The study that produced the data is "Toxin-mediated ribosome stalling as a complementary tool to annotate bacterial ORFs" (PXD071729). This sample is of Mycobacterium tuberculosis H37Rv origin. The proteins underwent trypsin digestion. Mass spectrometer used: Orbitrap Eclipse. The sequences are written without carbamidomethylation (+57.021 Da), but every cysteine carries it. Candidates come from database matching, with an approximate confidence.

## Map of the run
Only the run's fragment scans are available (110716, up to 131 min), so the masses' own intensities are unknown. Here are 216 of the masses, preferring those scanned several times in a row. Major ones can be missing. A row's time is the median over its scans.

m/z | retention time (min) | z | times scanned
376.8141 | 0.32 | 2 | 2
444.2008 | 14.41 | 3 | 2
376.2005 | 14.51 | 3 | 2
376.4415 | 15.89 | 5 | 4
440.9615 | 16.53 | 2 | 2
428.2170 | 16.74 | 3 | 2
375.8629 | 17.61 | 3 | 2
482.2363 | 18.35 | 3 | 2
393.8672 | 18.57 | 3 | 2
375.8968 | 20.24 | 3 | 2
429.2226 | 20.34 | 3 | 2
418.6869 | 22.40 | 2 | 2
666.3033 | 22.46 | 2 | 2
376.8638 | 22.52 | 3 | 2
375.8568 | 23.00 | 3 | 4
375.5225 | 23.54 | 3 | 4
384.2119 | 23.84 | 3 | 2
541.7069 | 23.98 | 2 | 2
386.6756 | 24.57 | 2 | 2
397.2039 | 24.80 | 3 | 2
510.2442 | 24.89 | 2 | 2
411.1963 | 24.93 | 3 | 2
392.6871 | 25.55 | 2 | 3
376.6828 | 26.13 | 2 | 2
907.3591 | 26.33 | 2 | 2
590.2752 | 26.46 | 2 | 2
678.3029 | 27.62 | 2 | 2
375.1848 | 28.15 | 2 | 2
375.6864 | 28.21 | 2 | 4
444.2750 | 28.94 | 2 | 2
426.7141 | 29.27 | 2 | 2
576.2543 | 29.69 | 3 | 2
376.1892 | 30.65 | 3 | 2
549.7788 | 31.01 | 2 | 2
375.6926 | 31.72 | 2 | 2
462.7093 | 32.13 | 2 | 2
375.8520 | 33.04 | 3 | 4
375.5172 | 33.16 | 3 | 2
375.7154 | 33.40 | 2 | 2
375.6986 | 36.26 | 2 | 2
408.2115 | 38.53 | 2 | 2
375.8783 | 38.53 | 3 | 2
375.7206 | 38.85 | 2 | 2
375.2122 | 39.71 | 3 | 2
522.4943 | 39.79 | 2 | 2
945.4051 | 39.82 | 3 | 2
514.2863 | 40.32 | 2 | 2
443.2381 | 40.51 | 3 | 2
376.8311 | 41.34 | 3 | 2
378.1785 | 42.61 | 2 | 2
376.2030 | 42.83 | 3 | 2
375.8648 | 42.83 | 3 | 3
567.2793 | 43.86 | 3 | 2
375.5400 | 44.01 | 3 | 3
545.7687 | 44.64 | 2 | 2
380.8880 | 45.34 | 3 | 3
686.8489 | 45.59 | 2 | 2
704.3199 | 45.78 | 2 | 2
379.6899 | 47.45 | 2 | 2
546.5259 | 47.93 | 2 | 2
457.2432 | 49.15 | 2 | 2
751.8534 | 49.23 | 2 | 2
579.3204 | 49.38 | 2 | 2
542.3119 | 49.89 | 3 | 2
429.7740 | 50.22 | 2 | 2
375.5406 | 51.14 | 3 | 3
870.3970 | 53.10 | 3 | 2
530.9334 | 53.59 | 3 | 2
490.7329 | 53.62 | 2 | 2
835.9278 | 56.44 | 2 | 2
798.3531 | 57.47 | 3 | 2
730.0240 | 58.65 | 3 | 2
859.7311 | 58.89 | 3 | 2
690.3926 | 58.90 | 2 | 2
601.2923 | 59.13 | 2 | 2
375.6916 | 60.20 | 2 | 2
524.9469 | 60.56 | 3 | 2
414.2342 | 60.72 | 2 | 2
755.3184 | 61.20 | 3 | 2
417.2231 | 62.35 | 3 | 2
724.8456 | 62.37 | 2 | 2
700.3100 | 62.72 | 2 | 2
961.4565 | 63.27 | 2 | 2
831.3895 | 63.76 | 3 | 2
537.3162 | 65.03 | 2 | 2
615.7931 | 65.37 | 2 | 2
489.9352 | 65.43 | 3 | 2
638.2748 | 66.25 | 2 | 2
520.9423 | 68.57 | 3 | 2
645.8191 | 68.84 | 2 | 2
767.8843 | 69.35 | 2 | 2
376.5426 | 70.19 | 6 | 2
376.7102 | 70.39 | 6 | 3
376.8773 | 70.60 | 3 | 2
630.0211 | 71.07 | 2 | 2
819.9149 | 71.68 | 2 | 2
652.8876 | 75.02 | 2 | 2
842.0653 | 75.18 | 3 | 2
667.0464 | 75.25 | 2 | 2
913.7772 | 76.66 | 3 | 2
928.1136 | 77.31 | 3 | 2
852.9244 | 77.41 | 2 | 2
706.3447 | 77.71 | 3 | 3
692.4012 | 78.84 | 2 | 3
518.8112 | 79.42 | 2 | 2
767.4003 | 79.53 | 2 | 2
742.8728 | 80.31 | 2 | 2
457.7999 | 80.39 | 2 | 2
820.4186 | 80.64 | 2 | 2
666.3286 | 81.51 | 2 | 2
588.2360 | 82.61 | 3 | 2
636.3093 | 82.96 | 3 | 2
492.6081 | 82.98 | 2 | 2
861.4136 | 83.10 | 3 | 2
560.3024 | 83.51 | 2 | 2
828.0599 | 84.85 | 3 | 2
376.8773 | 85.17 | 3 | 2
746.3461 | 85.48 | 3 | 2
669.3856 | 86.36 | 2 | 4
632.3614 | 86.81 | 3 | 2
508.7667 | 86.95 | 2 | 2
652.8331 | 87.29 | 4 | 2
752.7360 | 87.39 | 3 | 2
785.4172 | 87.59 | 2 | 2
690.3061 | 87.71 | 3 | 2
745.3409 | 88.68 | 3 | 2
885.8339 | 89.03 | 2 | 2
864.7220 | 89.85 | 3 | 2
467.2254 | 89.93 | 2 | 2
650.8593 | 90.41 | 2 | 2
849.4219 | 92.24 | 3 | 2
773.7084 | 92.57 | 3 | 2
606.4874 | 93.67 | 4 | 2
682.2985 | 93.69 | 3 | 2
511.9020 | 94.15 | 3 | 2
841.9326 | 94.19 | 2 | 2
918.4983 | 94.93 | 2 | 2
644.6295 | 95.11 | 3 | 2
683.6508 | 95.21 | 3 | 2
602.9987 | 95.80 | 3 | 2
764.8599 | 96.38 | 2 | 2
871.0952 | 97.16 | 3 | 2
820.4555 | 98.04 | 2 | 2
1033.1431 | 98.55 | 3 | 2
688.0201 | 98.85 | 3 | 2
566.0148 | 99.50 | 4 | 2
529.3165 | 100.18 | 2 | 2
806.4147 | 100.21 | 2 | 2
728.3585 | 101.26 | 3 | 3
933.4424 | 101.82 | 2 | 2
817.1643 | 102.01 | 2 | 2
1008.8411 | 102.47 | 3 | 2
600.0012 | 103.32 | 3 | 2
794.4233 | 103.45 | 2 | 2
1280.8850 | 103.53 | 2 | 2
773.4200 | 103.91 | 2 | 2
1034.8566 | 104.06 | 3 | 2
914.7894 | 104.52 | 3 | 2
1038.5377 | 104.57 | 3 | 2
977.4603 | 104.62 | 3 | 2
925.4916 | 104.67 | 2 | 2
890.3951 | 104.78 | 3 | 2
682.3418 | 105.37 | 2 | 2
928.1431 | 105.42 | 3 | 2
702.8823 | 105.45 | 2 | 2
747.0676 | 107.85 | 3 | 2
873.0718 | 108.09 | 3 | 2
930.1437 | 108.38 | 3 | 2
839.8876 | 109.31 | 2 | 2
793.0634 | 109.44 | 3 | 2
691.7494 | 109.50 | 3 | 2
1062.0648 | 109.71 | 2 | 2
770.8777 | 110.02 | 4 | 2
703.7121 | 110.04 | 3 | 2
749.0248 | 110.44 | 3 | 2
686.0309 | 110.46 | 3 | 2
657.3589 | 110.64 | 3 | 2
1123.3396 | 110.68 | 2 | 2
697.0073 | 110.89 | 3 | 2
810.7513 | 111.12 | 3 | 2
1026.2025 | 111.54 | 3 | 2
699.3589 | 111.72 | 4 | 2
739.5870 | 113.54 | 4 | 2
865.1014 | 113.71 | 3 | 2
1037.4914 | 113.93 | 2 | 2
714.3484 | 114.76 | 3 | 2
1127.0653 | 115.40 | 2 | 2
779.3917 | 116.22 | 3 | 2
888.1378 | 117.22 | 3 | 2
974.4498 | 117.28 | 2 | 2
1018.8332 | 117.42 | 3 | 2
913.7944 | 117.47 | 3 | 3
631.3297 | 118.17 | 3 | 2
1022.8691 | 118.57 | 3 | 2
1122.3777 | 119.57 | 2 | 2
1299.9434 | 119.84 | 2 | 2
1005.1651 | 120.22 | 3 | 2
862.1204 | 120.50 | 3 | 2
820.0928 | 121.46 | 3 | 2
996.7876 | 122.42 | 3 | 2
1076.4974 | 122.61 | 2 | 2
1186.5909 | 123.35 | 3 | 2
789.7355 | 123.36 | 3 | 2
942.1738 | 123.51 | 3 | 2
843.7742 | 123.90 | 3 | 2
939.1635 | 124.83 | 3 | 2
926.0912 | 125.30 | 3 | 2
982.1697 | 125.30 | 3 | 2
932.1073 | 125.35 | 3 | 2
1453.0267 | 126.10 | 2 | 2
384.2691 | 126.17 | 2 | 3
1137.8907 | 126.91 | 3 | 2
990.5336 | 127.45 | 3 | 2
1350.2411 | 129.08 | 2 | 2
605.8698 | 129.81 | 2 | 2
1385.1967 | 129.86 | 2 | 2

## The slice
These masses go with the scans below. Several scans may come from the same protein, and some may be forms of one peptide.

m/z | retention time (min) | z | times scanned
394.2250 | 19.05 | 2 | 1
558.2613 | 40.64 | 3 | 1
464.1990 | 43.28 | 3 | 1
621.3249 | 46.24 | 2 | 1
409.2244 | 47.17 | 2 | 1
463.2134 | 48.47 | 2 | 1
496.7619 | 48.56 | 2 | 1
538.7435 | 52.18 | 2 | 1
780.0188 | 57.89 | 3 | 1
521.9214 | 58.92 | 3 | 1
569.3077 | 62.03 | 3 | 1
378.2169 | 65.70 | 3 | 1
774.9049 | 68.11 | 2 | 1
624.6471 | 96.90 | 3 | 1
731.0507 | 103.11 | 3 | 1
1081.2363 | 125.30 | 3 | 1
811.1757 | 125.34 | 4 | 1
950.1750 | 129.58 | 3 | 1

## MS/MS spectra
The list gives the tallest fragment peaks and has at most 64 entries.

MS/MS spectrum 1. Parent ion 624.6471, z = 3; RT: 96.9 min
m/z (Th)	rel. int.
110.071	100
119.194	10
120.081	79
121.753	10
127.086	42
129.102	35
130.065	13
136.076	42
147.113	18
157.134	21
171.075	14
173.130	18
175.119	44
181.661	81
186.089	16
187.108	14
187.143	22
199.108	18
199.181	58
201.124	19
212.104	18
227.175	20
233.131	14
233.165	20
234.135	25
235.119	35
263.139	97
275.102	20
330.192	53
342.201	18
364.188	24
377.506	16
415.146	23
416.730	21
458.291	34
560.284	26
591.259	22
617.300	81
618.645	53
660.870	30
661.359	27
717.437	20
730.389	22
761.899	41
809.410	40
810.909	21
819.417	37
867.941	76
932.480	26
Top hit: HPDSDIFLDDVTVSRR (prob. 90%)
What each peak is: 110.071 (imm(H)); 120.081 (imm(F)); 867.941 (y15++); 618.645 (precursor-H2O+++); 175.119 (y1+); 761.899 (y13++); 819.417 (y14++); 235.119 (b2+); 660.870 (y11++); 415.146 (int(PDSD)); 416.730 (y7++); 810.909 (y14-NH3++); 717.437 (y6+)

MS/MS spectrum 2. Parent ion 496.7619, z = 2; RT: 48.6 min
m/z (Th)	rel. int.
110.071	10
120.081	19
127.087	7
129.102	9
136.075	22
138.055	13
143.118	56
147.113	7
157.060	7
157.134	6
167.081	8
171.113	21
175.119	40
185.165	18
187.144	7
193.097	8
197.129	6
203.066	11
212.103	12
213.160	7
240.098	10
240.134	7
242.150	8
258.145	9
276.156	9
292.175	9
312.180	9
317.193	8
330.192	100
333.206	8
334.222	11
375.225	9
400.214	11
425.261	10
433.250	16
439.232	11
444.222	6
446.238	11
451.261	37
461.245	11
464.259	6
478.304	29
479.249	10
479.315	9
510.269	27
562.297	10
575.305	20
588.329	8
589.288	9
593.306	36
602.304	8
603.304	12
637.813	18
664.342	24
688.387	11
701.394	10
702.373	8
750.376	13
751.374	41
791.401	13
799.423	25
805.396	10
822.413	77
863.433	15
Top hit: AVASAFEAAR (prob. 99%)
What each peak is: 822.413 (y8+); 143.118 (a2+); 751.374 (y7+); 175.119 (y1+); 593.306 (y5+); 664.342 (y6+); 171.113 (b2+); 120.081 (imm(F)); 461.245 (y9++); 400.214 (b5+); 446.238 (y4+); 258.145 (int(VAS)); 242.150 (b3+); 317.193 (y3+); 240.134 (int(VAS-H2O))

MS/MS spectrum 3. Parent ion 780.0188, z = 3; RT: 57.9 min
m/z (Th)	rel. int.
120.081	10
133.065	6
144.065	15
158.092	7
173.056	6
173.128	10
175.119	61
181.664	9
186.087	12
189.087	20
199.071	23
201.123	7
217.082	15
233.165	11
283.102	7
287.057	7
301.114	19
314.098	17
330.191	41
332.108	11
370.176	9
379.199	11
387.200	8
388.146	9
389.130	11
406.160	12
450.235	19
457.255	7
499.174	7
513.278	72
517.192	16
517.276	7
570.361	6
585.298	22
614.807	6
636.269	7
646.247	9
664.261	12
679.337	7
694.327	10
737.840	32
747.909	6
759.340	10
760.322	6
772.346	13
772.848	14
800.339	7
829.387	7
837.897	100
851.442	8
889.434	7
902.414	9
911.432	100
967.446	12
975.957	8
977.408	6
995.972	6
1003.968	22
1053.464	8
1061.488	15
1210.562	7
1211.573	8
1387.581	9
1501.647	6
Top hit: DTDGQFISSCSDAVNRPTPDR (prob. 99%)
What each peak is: 837.897 (y15++); 911.432 (y16++); 513.278 (y9++); 175.119 (y1+); 737.840 (y13++); 199.071 (b2-H2O+); 585.298 (y5+); 1003.968 (y18++); 189.087 (a2+); 301.114 (int(DGQ)); 314.098 (b3-H2O+); 517.192 (b5+); 1061.488 (y19++); 217.082 (b2+); 772.848 (y14-NH3++); 772.346 (y14-H2O++); 664.261 (b6+); 186.087 (int(GQ)); 332.108 (b3+); 389.130 (b4+); 694.327 (y12++); 120.081 (imm(F)); 759.340 (b7-H2O+); 173.128 (int(IS-CO)); 370.176 (y3-NH3+); 646.247 (b6-H2O+); 387.200 (y3+); 499.174 (b5-H2O+); 158.092 (y1-NH3+); 201.123 (int(IS)); 829.387 (y15-NH3++); 173.056 (int(DG)); 760.322 (b7-NH3+)

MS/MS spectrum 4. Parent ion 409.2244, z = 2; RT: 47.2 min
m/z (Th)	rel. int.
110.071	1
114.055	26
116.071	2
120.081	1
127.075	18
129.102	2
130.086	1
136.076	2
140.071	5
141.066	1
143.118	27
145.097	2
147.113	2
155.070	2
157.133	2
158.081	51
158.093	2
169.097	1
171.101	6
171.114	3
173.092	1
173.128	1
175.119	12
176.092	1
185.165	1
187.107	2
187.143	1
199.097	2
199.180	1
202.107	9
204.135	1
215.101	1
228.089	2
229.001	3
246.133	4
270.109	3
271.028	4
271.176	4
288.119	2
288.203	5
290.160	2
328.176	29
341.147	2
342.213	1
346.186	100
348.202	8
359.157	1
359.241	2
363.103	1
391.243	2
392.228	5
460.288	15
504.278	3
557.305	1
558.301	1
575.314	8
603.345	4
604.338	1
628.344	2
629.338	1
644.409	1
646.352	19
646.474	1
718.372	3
Top hit: VDVSELR (prob. 80%); or ELASELR (prob. 10%)
What each peak is, assuming the first: 175.119 (y1+); 288.203 (y2+); 271.176 (y2-NH3+); 603.345 (y5+); 718.372 (y6+); 504.278 (y4+); 187.107 (a2+); 158.093 (y1-NH3+); 215.101 (b2+)

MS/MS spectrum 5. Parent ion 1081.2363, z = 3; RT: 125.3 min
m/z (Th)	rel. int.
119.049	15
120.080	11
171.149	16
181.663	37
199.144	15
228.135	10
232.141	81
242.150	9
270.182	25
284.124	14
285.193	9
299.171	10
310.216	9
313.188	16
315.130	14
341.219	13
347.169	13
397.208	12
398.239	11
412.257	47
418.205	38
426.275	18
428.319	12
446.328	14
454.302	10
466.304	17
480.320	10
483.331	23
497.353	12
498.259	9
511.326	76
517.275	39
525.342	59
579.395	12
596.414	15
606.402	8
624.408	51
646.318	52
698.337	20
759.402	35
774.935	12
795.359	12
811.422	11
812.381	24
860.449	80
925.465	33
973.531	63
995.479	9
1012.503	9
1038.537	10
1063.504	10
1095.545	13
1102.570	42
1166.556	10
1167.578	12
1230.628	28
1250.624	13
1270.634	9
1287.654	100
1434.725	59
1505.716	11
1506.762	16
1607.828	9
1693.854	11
Top hit: VVAAGLLPDALTAENLSTAFGQEITLEVADGR (prob. 99%)
What each peak is: 1287.654 (y12+); 232.141 (y2+); 860.449 (y8+); 511.326 (b6+); 973.531 (y9+); 1434.725 (y13+); 646.318 (y6+); 624.408 (b7+); 1102.570 (y10+); 517.275 (y5+); 418.205 (y4+); 759.402 (y7+); 1230.628 (y11+); 270.182 (b3+); 483.331 (a6+); 171.149 (a2+); 313.188 (int(AAGL)); 596.414 (a7+); 199.144 (b2+); 284.124 (int(PDA)); 315.130 (int(AEN)); 341.219 (b4+); 347.169 (y3+); 397.208 (int(LPDA)); 120.080 (imm(F)); 398.239 (b5+); 1693.854 (y16+); 299.171 (int(VAAG)); 228.135 (int(NL)); 1270.634 (y12-NH3+); 242.150 (int(VAA)); 498.259 (int(PDALT)); 606.402 (b7-H2O+)

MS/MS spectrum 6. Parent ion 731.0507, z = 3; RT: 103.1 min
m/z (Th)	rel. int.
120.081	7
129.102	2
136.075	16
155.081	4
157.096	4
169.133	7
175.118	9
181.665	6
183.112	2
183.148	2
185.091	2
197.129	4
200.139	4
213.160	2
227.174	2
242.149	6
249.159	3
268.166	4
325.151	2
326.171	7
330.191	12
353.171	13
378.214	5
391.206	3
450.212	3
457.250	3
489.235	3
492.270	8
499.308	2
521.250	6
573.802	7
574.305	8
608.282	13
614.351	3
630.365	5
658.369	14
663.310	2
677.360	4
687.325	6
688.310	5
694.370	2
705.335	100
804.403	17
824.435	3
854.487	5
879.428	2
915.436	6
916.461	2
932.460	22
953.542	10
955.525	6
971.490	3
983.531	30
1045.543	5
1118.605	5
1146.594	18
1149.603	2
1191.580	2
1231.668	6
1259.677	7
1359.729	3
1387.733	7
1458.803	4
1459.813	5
Top hit: FSRPGLPVEYLQVPSASMGR (prob. 99%)
What each peak is: 705.335 (y7+); 983.531 (b9+); 932.460 (y9+); 1146.594 (b10+); 804.403 (y8+); 136.075 (imm(Y)); 658.369 (b6+); 353.171 (y7++); 608.282 (y6+); 175.118 (y1+); 492.270 (b9++); 574.305 (b10++ isotope); 1387.733 (b12+); 169.133 (int(PV-CO)); 1259.677 (b11+); 326.171 (int(PVE)); 573.802 (b10++); 120.081 (imm(F)); 242.149 (int(LQ)); 521.250 (y5+); 915.436 (y9-NH3+); 687.325 (y7-H2O+); 378.214 (b7++); 1118.605 (a10+); 854.487 (b8+); 688.310 (y7-NH3+); 1045.543 (y10+); 268.166 (int(PGL)); 157.096 (int(PS-CO)); 197.129 (int(PV)); 155.081 (int(PG)); 489.235 (int(PVEY)); 450.212 (y4+); 971.490 (b18-H2O++); 391.206 (b3+); 1191.580 (y11-NH3+); 694.370 (b12++); 185.091 (int(PS))

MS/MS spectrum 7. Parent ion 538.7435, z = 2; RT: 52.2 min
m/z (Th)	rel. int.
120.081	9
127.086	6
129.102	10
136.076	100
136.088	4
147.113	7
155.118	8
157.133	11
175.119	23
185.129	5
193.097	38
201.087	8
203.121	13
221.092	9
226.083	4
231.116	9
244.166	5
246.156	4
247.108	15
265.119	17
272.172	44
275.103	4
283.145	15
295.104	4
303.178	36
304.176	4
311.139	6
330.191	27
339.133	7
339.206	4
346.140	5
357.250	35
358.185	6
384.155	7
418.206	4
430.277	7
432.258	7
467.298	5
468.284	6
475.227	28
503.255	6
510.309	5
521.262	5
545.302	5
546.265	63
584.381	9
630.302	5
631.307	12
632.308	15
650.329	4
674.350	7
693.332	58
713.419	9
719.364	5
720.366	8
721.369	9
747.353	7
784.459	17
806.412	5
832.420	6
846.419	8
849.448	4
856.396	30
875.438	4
Top hit: GYYFAGDGAR (prob. 99%)
What each peak is: 136.076 (imm(Y)); 546.265 (y6+); 693.332 (y7+); 193.097 (a2+); 303.178 (y3+); 856.396 (y8+); 475.227 (y5+); 175.119 (y1+); 283.145 (int(YF-CO)); 221.092 (b2+); 120.081 (imm(F)); 384.155 (b3+); 311.139 (int(YF)); 418.206 (y4+); 246.156 (y2+)
Looks chimeric with: EYAEVQPLK, charge 2, m/z 538.79; its peaks: 147.113 (y1+); 357.250 (y3+); 584.381 (y5+); 713.419 (y6+); 784.459 (y7+)

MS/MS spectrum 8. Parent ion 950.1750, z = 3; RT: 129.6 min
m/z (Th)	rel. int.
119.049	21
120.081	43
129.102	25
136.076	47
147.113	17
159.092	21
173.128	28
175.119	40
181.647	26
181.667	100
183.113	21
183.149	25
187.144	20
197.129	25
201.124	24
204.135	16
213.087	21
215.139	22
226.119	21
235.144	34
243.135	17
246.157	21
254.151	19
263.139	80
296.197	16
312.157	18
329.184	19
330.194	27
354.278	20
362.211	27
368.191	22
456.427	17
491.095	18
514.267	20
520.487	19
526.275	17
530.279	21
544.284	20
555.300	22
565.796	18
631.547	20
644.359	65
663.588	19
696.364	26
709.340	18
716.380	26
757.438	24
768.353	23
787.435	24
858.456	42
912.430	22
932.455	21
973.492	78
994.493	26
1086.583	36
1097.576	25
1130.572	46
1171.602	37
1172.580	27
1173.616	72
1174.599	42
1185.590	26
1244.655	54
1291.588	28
Top hit: VYVPFTVSSIGQAAAIASLDAADELLAR (prob. 90%)
What each peak is: 263.139 (b2+); 973.492 (y9+); 1173.616 (y11+); 1244.655 (y12+); 136.076 (imm(Y)); 120.081 (imm(F)); 858.456 (y8+); 175.119 (y1+); 1086.583 (y10+); 235.144 (a2+); 362.211 (b3+); 716.380 (y6+); 787.435 (y7+); 246.157 (y2+)

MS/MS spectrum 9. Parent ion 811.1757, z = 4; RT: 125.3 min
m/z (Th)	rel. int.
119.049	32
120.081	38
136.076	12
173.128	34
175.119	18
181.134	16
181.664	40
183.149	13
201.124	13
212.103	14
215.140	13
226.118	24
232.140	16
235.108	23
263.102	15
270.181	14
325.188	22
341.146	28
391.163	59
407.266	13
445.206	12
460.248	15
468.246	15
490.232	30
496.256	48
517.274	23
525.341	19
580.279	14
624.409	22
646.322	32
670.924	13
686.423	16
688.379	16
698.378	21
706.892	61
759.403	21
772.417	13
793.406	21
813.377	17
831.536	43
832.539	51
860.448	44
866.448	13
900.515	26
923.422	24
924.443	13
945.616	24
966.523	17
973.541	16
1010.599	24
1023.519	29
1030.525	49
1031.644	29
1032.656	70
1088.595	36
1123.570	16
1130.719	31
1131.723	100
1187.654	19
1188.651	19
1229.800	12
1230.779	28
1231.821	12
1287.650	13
The same neutral mass as scan 5, at another charge and at about the same time. Recurring here: scan 5's b7+, y2+, y5+, y6+, y7+, y8+, y9+ and y12+.
Top hit: VVAAGLLPDALTAENLSTAFGQEITLEVADGR (prob. 90%)
What each peak is: 860.448 (y8+); 120.081 (imm(F)); 646.322 (y6+); 517.274 (y5+); 624.409 (b7+); 759.403 (y7+); 175.119 (y1+); 181.134 (b2-H2O+); 973.541 (y9+); 232.140 (y2+); 270.181 (b3+); 1287.650 (y12+)

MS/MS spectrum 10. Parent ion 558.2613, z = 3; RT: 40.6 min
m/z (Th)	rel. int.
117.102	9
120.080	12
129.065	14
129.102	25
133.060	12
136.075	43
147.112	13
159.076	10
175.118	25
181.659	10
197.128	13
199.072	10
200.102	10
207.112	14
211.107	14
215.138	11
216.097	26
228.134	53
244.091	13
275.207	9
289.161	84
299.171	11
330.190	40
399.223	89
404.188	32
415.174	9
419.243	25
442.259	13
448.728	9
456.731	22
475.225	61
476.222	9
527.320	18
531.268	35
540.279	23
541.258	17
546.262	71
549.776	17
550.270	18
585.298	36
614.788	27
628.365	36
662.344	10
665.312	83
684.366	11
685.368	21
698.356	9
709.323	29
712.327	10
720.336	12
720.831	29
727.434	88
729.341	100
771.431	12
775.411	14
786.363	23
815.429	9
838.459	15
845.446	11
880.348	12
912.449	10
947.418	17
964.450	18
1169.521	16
Top hit: TNQTFRDTYAADGGR (prob. 99%)
What each peak is: 729.341 (y13++); 289.161 (y3+); 665.312 (y12++); 546.262 (y6+); 475.225 (y5+); 136.075 (imm(Y)); 404.188 (y4+); 709.323 (y7+); 720.831 (y13-NH3++); 614.788 (y11++); 216.097 (b2+); 175.118 (y1+); 786.363 (y14++); 964.450 (b8+); 541.258 (y10++); 947.418 (b8-NH3+); 244.091 (int(ADG)); 120.080 (imm(F)); 720.336 (y13-H2O++); 199.072 (b2-NH3+)

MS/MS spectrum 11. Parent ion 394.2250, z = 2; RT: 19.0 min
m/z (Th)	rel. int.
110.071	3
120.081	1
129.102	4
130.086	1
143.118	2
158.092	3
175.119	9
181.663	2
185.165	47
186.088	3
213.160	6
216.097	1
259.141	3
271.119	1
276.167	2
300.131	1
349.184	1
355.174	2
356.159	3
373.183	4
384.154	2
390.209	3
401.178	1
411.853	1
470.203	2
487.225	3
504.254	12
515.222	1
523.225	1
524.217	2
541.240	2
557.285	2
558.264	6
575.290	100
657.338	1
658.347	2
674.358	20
Top hit: LVANNTR (prob. 99%)
What each peak is: 575.290 (y5+); 185.165 (a2+); 674.358 (y6+); 504.254 (y4+); 175.119 (y1+); 558.264 (y5-NH3+); 213.160 (b2+); 373.183 (y3-NH3+); 487.225 (y4-NH3+); 158.092 (y1-NH3+); 259.141 (y2-NH3+); 186.088 (int(AN)); 390.209 (y3+); 276.167 (y2+); 557.285 (y5-H2O+); 216.097 (int(NT)); 657.338 (y6-NH3+); 401.178 (int(ANNT)); 300.131 (int(ANN))

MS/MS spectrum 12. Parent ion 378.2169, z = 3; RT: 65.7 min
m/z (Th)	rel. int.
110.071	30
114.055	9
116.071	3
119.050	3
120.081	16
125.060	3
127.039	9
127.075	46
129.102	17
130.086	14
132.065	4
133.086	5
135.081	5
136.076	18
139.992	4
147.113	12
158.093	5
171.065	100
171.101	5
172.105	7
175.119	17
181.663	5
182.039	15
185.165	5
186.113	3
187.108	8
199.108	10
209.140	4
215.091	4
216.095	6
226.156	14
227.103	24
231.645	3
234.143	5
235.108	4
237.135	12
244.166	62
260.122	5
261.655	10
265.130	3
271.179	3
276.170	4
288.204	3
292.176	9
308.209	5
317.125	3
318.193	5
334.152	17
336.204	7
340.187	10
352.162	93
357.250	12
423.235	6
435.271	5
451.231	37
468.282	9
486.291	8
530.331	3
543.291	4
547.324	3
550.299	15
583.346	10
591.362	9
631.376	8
Top hit: DVHVVPELPK (prob. 99%)
What each peak is: 352.162 (b3+); 244.166 (y2+); 451.231 (b4+); 110.071 (imm(H)); 227.103 (int(PE)); 334.152 (b3-H2O+); 129.102 (y1-H2O+); 550.299 (b5+); 130.086 (y1-NH3+); 226.156 (y2-H2O+); 237.135 (int(VH)); 147.113 (y1+); 357.250 (y3+); 583.346 (y5+); 199.108 (int(PE-CO)); 340.187 (int(PEL)); 292.176 (y5++); 468.282 (y4-H2O+); 187.108 (a2+); 486.291 (y4+); 336.204 (int(VHV)); 423.235 (a4+); 435.271 (int(VHVV)); 209.140 (int(VH-CO))

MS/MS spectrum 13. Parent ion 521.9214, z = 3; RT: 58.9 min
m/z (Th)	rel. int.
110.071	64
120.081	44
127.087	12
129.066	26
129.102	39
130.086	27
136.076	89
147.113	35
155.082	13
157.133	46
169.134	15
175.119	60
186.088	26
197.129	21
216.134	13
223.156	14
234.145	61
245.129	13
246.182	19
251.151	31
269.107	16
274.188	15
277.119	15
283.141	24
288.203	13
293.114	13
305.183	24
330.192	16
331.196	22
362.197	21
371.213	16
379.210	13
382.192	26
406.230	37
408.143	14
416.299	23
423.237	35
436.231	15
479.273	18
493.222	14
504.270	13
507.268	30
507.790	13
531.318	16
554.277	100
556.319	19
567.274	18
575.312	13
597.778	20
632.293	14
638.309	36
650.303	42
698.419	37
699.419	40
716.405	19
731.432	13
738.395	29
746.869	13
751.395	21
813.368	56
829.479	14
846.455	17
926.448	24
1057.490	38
Top hit: AGQLHMIYEDTASK (prob. 99%)
What each peak is: 136.076 (imm(Y)); 110.071 (imm(H)); 234.145 (y2+); 813.368 (y7+); 650.303 (y6+); 129.102 (y1-H2O+); 1057.490 (y9+); 406.230 (y4+); 638.309 (b6+); 147.113 (y1+); 507.268 (b5+); 130.086 (y1-NH3+); 382.192 (int(LHM)); 129.066 (b2+); 926.448 (y8+); 305.183 (y3+); 751.395 (b7+); 597.778 (y10++); 479.273 (a5+); 436.231 (int(GQLH)); 632.293 (y6-H2O+); 408.143 (int(YED)); 245.129 (b5-H2O++); 216.134 (y2-H2O+); 379.210 (int(QLH))

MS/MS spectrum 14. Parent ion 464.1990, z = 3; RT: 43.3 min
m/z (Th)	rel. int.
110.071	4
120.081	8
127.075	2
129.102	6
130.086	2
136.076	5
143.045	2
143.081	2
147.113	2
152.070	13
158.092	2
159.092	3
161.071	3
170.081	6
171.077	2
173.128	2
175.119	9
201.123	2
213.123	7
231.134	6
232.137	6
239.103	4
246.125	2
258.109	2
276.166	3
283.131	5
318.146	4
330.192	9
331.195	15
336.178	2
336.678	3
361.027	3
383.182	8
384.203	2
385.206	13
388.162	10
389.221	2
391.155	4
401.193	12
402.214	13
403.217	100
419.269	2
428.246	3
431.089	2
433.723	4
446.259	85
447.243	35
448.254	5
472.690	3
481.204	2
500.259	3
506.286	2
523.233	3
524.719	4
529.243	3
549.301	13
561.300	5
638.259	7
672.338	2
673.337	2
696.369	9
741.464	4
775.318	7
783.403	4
Top hit: NDLSWHDCTSR (prob. 90%)
What each peak is: 388.162 (y6++); 175.119 (y1+); 638.259 (y5+); 775.318 (y6+); 524.719 (y8++); 110.071 (imm(H)); 523.233 (y4+); 472.690 (y7-NH3++); 159.092 (imm(W)); 481.204 (y7++); 158.092 (y1-NH3+)

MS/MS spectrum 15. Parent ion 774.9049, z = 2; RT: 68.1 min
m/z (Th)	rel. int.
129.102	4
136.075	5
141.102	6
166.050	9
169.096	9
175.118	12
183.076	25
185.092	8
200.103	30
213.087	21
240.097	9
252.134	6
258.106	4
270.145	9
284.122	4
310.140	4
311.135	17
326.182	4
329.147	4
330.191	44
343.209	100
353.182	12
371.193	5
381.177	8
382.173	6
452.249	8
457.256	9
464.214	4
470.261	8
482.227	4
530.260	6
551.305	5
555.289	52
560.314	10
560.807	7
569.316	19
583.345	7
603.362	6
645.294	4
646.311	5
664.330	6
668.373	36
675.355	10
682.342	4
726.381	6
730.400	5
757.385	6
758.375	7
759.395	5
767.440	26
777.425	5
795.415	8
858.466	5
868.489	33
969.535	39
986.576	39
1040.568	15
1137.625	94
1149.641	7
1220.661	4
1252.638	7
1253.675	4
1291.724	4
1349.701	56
Top hit: AQPDPATTVLPDPAR (prob. 99%)
What each peak is: 343.209 (y3+); 1137.625 (y11+); 1349.701 (y13+); 555.289 (y5+); 969.535 (y9+); 668.373 (y6+); 868.489 (y8+); 200.103 (b2+); 767.440 (y7+); 183.076 (b2-NH3+); 213.087 (int(PD)); 569.316 (y11++); 1040.568 (y10+); 175.118 (y1+); 675.355 (y13++); 560.314 (y11-H2O++); 169.096 (int(PA)); 270.145 (int(PAT)); 470.261 (int(PATTV)); 185.092 (int(PD-CO)); 381.177 (int(PDPA)); 583.345 (int(PATTVL)); 560.807 (y11-NH3++); 141.102 (int(PA-CO)); 252.134 (int(PAT-H2O)); 371.193 (int(PATT)); 310.140 (int(PDP)); 326.182 (y3-NH3+); 284.122 (int(DPA)); 482.227 (int(PDPAT))

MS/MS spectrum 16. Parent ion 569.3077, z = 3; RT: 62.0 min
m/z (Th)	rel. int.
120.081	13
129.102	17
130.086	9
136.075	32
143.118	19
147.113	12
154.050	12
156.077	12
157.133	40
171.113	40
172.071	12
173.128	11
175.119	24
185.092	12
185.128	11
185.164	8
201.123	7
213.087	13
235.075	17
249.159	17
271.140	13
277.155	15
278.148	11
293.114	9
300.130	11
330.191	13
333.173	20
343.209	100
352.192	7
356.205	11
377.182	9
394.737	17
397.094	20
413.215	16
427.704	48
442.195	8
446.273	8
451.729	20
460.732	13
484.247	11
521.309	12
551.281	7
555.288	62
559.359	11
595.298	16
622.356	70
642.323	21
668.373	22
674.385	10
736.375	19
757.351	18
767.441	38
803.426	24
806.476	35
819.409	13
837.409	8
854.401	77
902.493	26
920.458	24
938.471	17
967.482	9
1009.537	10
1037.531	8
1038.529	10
Top hit: RAQPDPATTVLPDPAR isolated at M+1 (prob. 99%)
What each peak is: 343.209 (y3+); 555.288 (y5+); 767.441 (y7+); 920.458 (b9-H2O+); 175.119 (y1+); 668.373 (y6+); 333.173 (b6++); 736.375 (b7+); 938.471 (b9+); 819.409 (b8-H2O+); 460.732 (b9-H2O++); 356.205 (b3+); 278.148 (y5++); 1038.529 (b10+ isotope); 1009.537 (a10+); 1037.531 (b10+)

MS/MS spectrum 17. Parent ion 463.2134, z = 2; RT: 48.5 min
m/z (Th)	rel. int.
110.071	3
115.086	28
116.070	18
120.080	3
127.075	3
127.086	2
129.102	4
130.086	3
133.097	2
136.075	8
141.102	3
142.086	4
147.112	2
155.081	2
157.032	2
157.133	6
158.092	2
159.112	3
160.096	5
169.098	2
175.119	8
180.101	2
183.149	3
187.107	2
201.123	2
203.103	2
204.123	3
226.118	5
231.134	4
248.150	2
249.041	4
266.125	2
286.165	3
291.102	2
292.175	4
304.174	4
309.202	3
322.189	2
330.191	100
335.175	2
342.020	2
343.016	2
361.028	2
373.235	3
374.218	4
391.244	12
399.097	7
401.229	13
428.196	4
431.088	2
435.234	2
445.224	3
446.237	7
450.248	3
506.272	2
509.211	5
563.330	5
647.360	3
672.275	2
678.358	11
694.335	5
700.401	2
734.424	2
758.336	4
Top hit: SCDLQFR (prob. 90%)
What each peak is: 678.358 (y5+); 175.119 (y1+); 563.330 (y4+); 304.174 (y2-H2O+); 120.080 (imm(F)); 450.248 (y3+); 322.189 (y2+); 158.092 (y1-NH3+)
Looks chimeric with: HQQDYAALQGMK, charge 3, m/z 463.89; its peaks: 147.112 (y1+); 266.125 (b2+); 335.175 (y3+); 509.211 (b4+); 647.360 (y6+); 672.275 (b5+)

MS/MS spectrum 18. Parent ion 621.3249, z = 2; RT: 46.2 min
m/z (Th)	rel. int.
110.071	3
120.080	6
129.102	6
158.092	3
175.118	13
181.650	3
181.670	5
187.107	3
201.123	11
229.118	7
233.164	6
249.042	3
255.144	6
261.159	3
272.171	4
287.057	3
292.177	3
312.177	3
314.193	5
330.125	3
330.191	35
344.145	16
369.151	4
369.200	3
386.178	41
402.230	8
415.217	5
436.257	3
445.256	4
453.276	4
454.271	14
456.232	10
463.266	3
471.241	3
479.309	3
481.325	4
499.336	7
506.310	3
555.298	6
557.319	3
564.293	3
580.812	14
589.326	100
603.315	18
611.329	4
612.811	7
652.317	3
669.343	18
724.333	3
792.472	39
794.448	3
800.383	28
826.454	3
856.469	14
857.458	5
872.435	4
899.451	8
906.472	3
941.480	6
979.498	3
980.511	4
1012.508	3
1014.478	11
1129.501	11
Top hit: RNDPM(ox)VQIPR (prob. 90%)
What each peak is: 589.326 (precursor-CH4SO++); 386.178 (b3+); 792.472 (y7-CH4SO+); 856.469 (y7+); 175.118 (y1+); 612.811 (precursor-NH3++); 255.144 (y2-NH3+); 369.151 (b3-NH3+); 272.171 (y2+); 158.092 (y1-NH3+)

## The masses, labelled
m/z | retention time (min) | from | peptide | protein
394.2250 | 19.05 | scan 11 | LVANNTR | fbpC (or a close relative)
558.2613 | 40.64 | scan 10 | TNQTFRDTYAADGGR | fbpC
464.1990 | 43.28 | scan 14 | NDLSWHDCTSR | Possible secreted protease (P71969)
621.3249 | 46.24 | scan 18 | RNDPM(ox)VQIPR | fbpC
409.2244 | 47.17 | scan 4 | VDVSELR (uncertain) | Probable conserved ATP-binding protein ABC transporter (I6YF11), if the peptide is right
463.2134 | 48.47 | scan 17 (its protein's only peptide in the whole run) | SCDLQFR | rraA (rests on one peptide)
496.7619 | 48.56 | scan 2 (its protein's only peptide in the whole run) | AVASAFEAAR | PPE62 (rests on one peptide)
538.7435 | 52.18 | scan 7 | GYYFAGDGAR | acsA
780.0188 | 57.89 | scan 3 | DTDGQFISSCSDAVNRPTPDR | Possible secreted protease (P71969)
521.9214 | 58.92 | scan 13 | AGQLHMIYEDTASK | esxC
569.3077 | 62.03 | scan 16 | RAQPDPATTVLPDPAR isolated at M+1 | Secreted protein (A0A045J2K4)
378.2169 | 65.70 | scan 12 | DVHVVPELPK | acsA
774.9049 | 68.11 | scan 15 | AQPDPATTVLPDPAR | Secreted protein (A0A045J2K4)
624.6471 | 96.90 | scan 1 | HPDSDIFLDDVTVSRR | garA
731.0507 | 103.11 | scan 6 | FSRPGLPVEYLQVPSASMGR | fbpC
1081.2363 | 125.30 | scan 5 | VVAAGLLPDALTAENLSTAFGQEITLEVADGR | Probable conserved ATP-binding protein ABC transporter (I6YF11)
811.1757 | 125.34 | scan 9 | VVAAGLLPDALTAENLSTAFGQEITLEVADGR | Probable conserved ATP-binding protein ABC transporter (I6YF11)
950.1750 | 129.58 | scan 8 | VYVPFTVSSIGQAAAIASLDAADELLAR | pat

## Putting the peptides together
- Scans 3 and 14: 2 peptides of Possible secreted protease (Rv2672, P71969). These scans cover residues 69-79 and 392-412 of its 528 residues.
- Scans 6, 10, 11 and 18: 4 peptides of Diacylglycerol acyltransferase/mycolyltransferase Ag85C (fbpC, P9WQN9). These scans cover residues 47-66, 234-250 and 280-294 of its 340 residues. 1 of the peptides could also come from a close relative.
- Scans 7 and 12: 2 peptides of Acetyl-coenzyme A synthetase (acsA, P9WQD1). These scans cover residues 502-511 and 603-612 of its 651 residues.
- Scans 15 and 16: 2 peptides of Secreted protein (A4S10_00406, A0A045J2K4). These scans cover residues 235-250 of its 284 residues.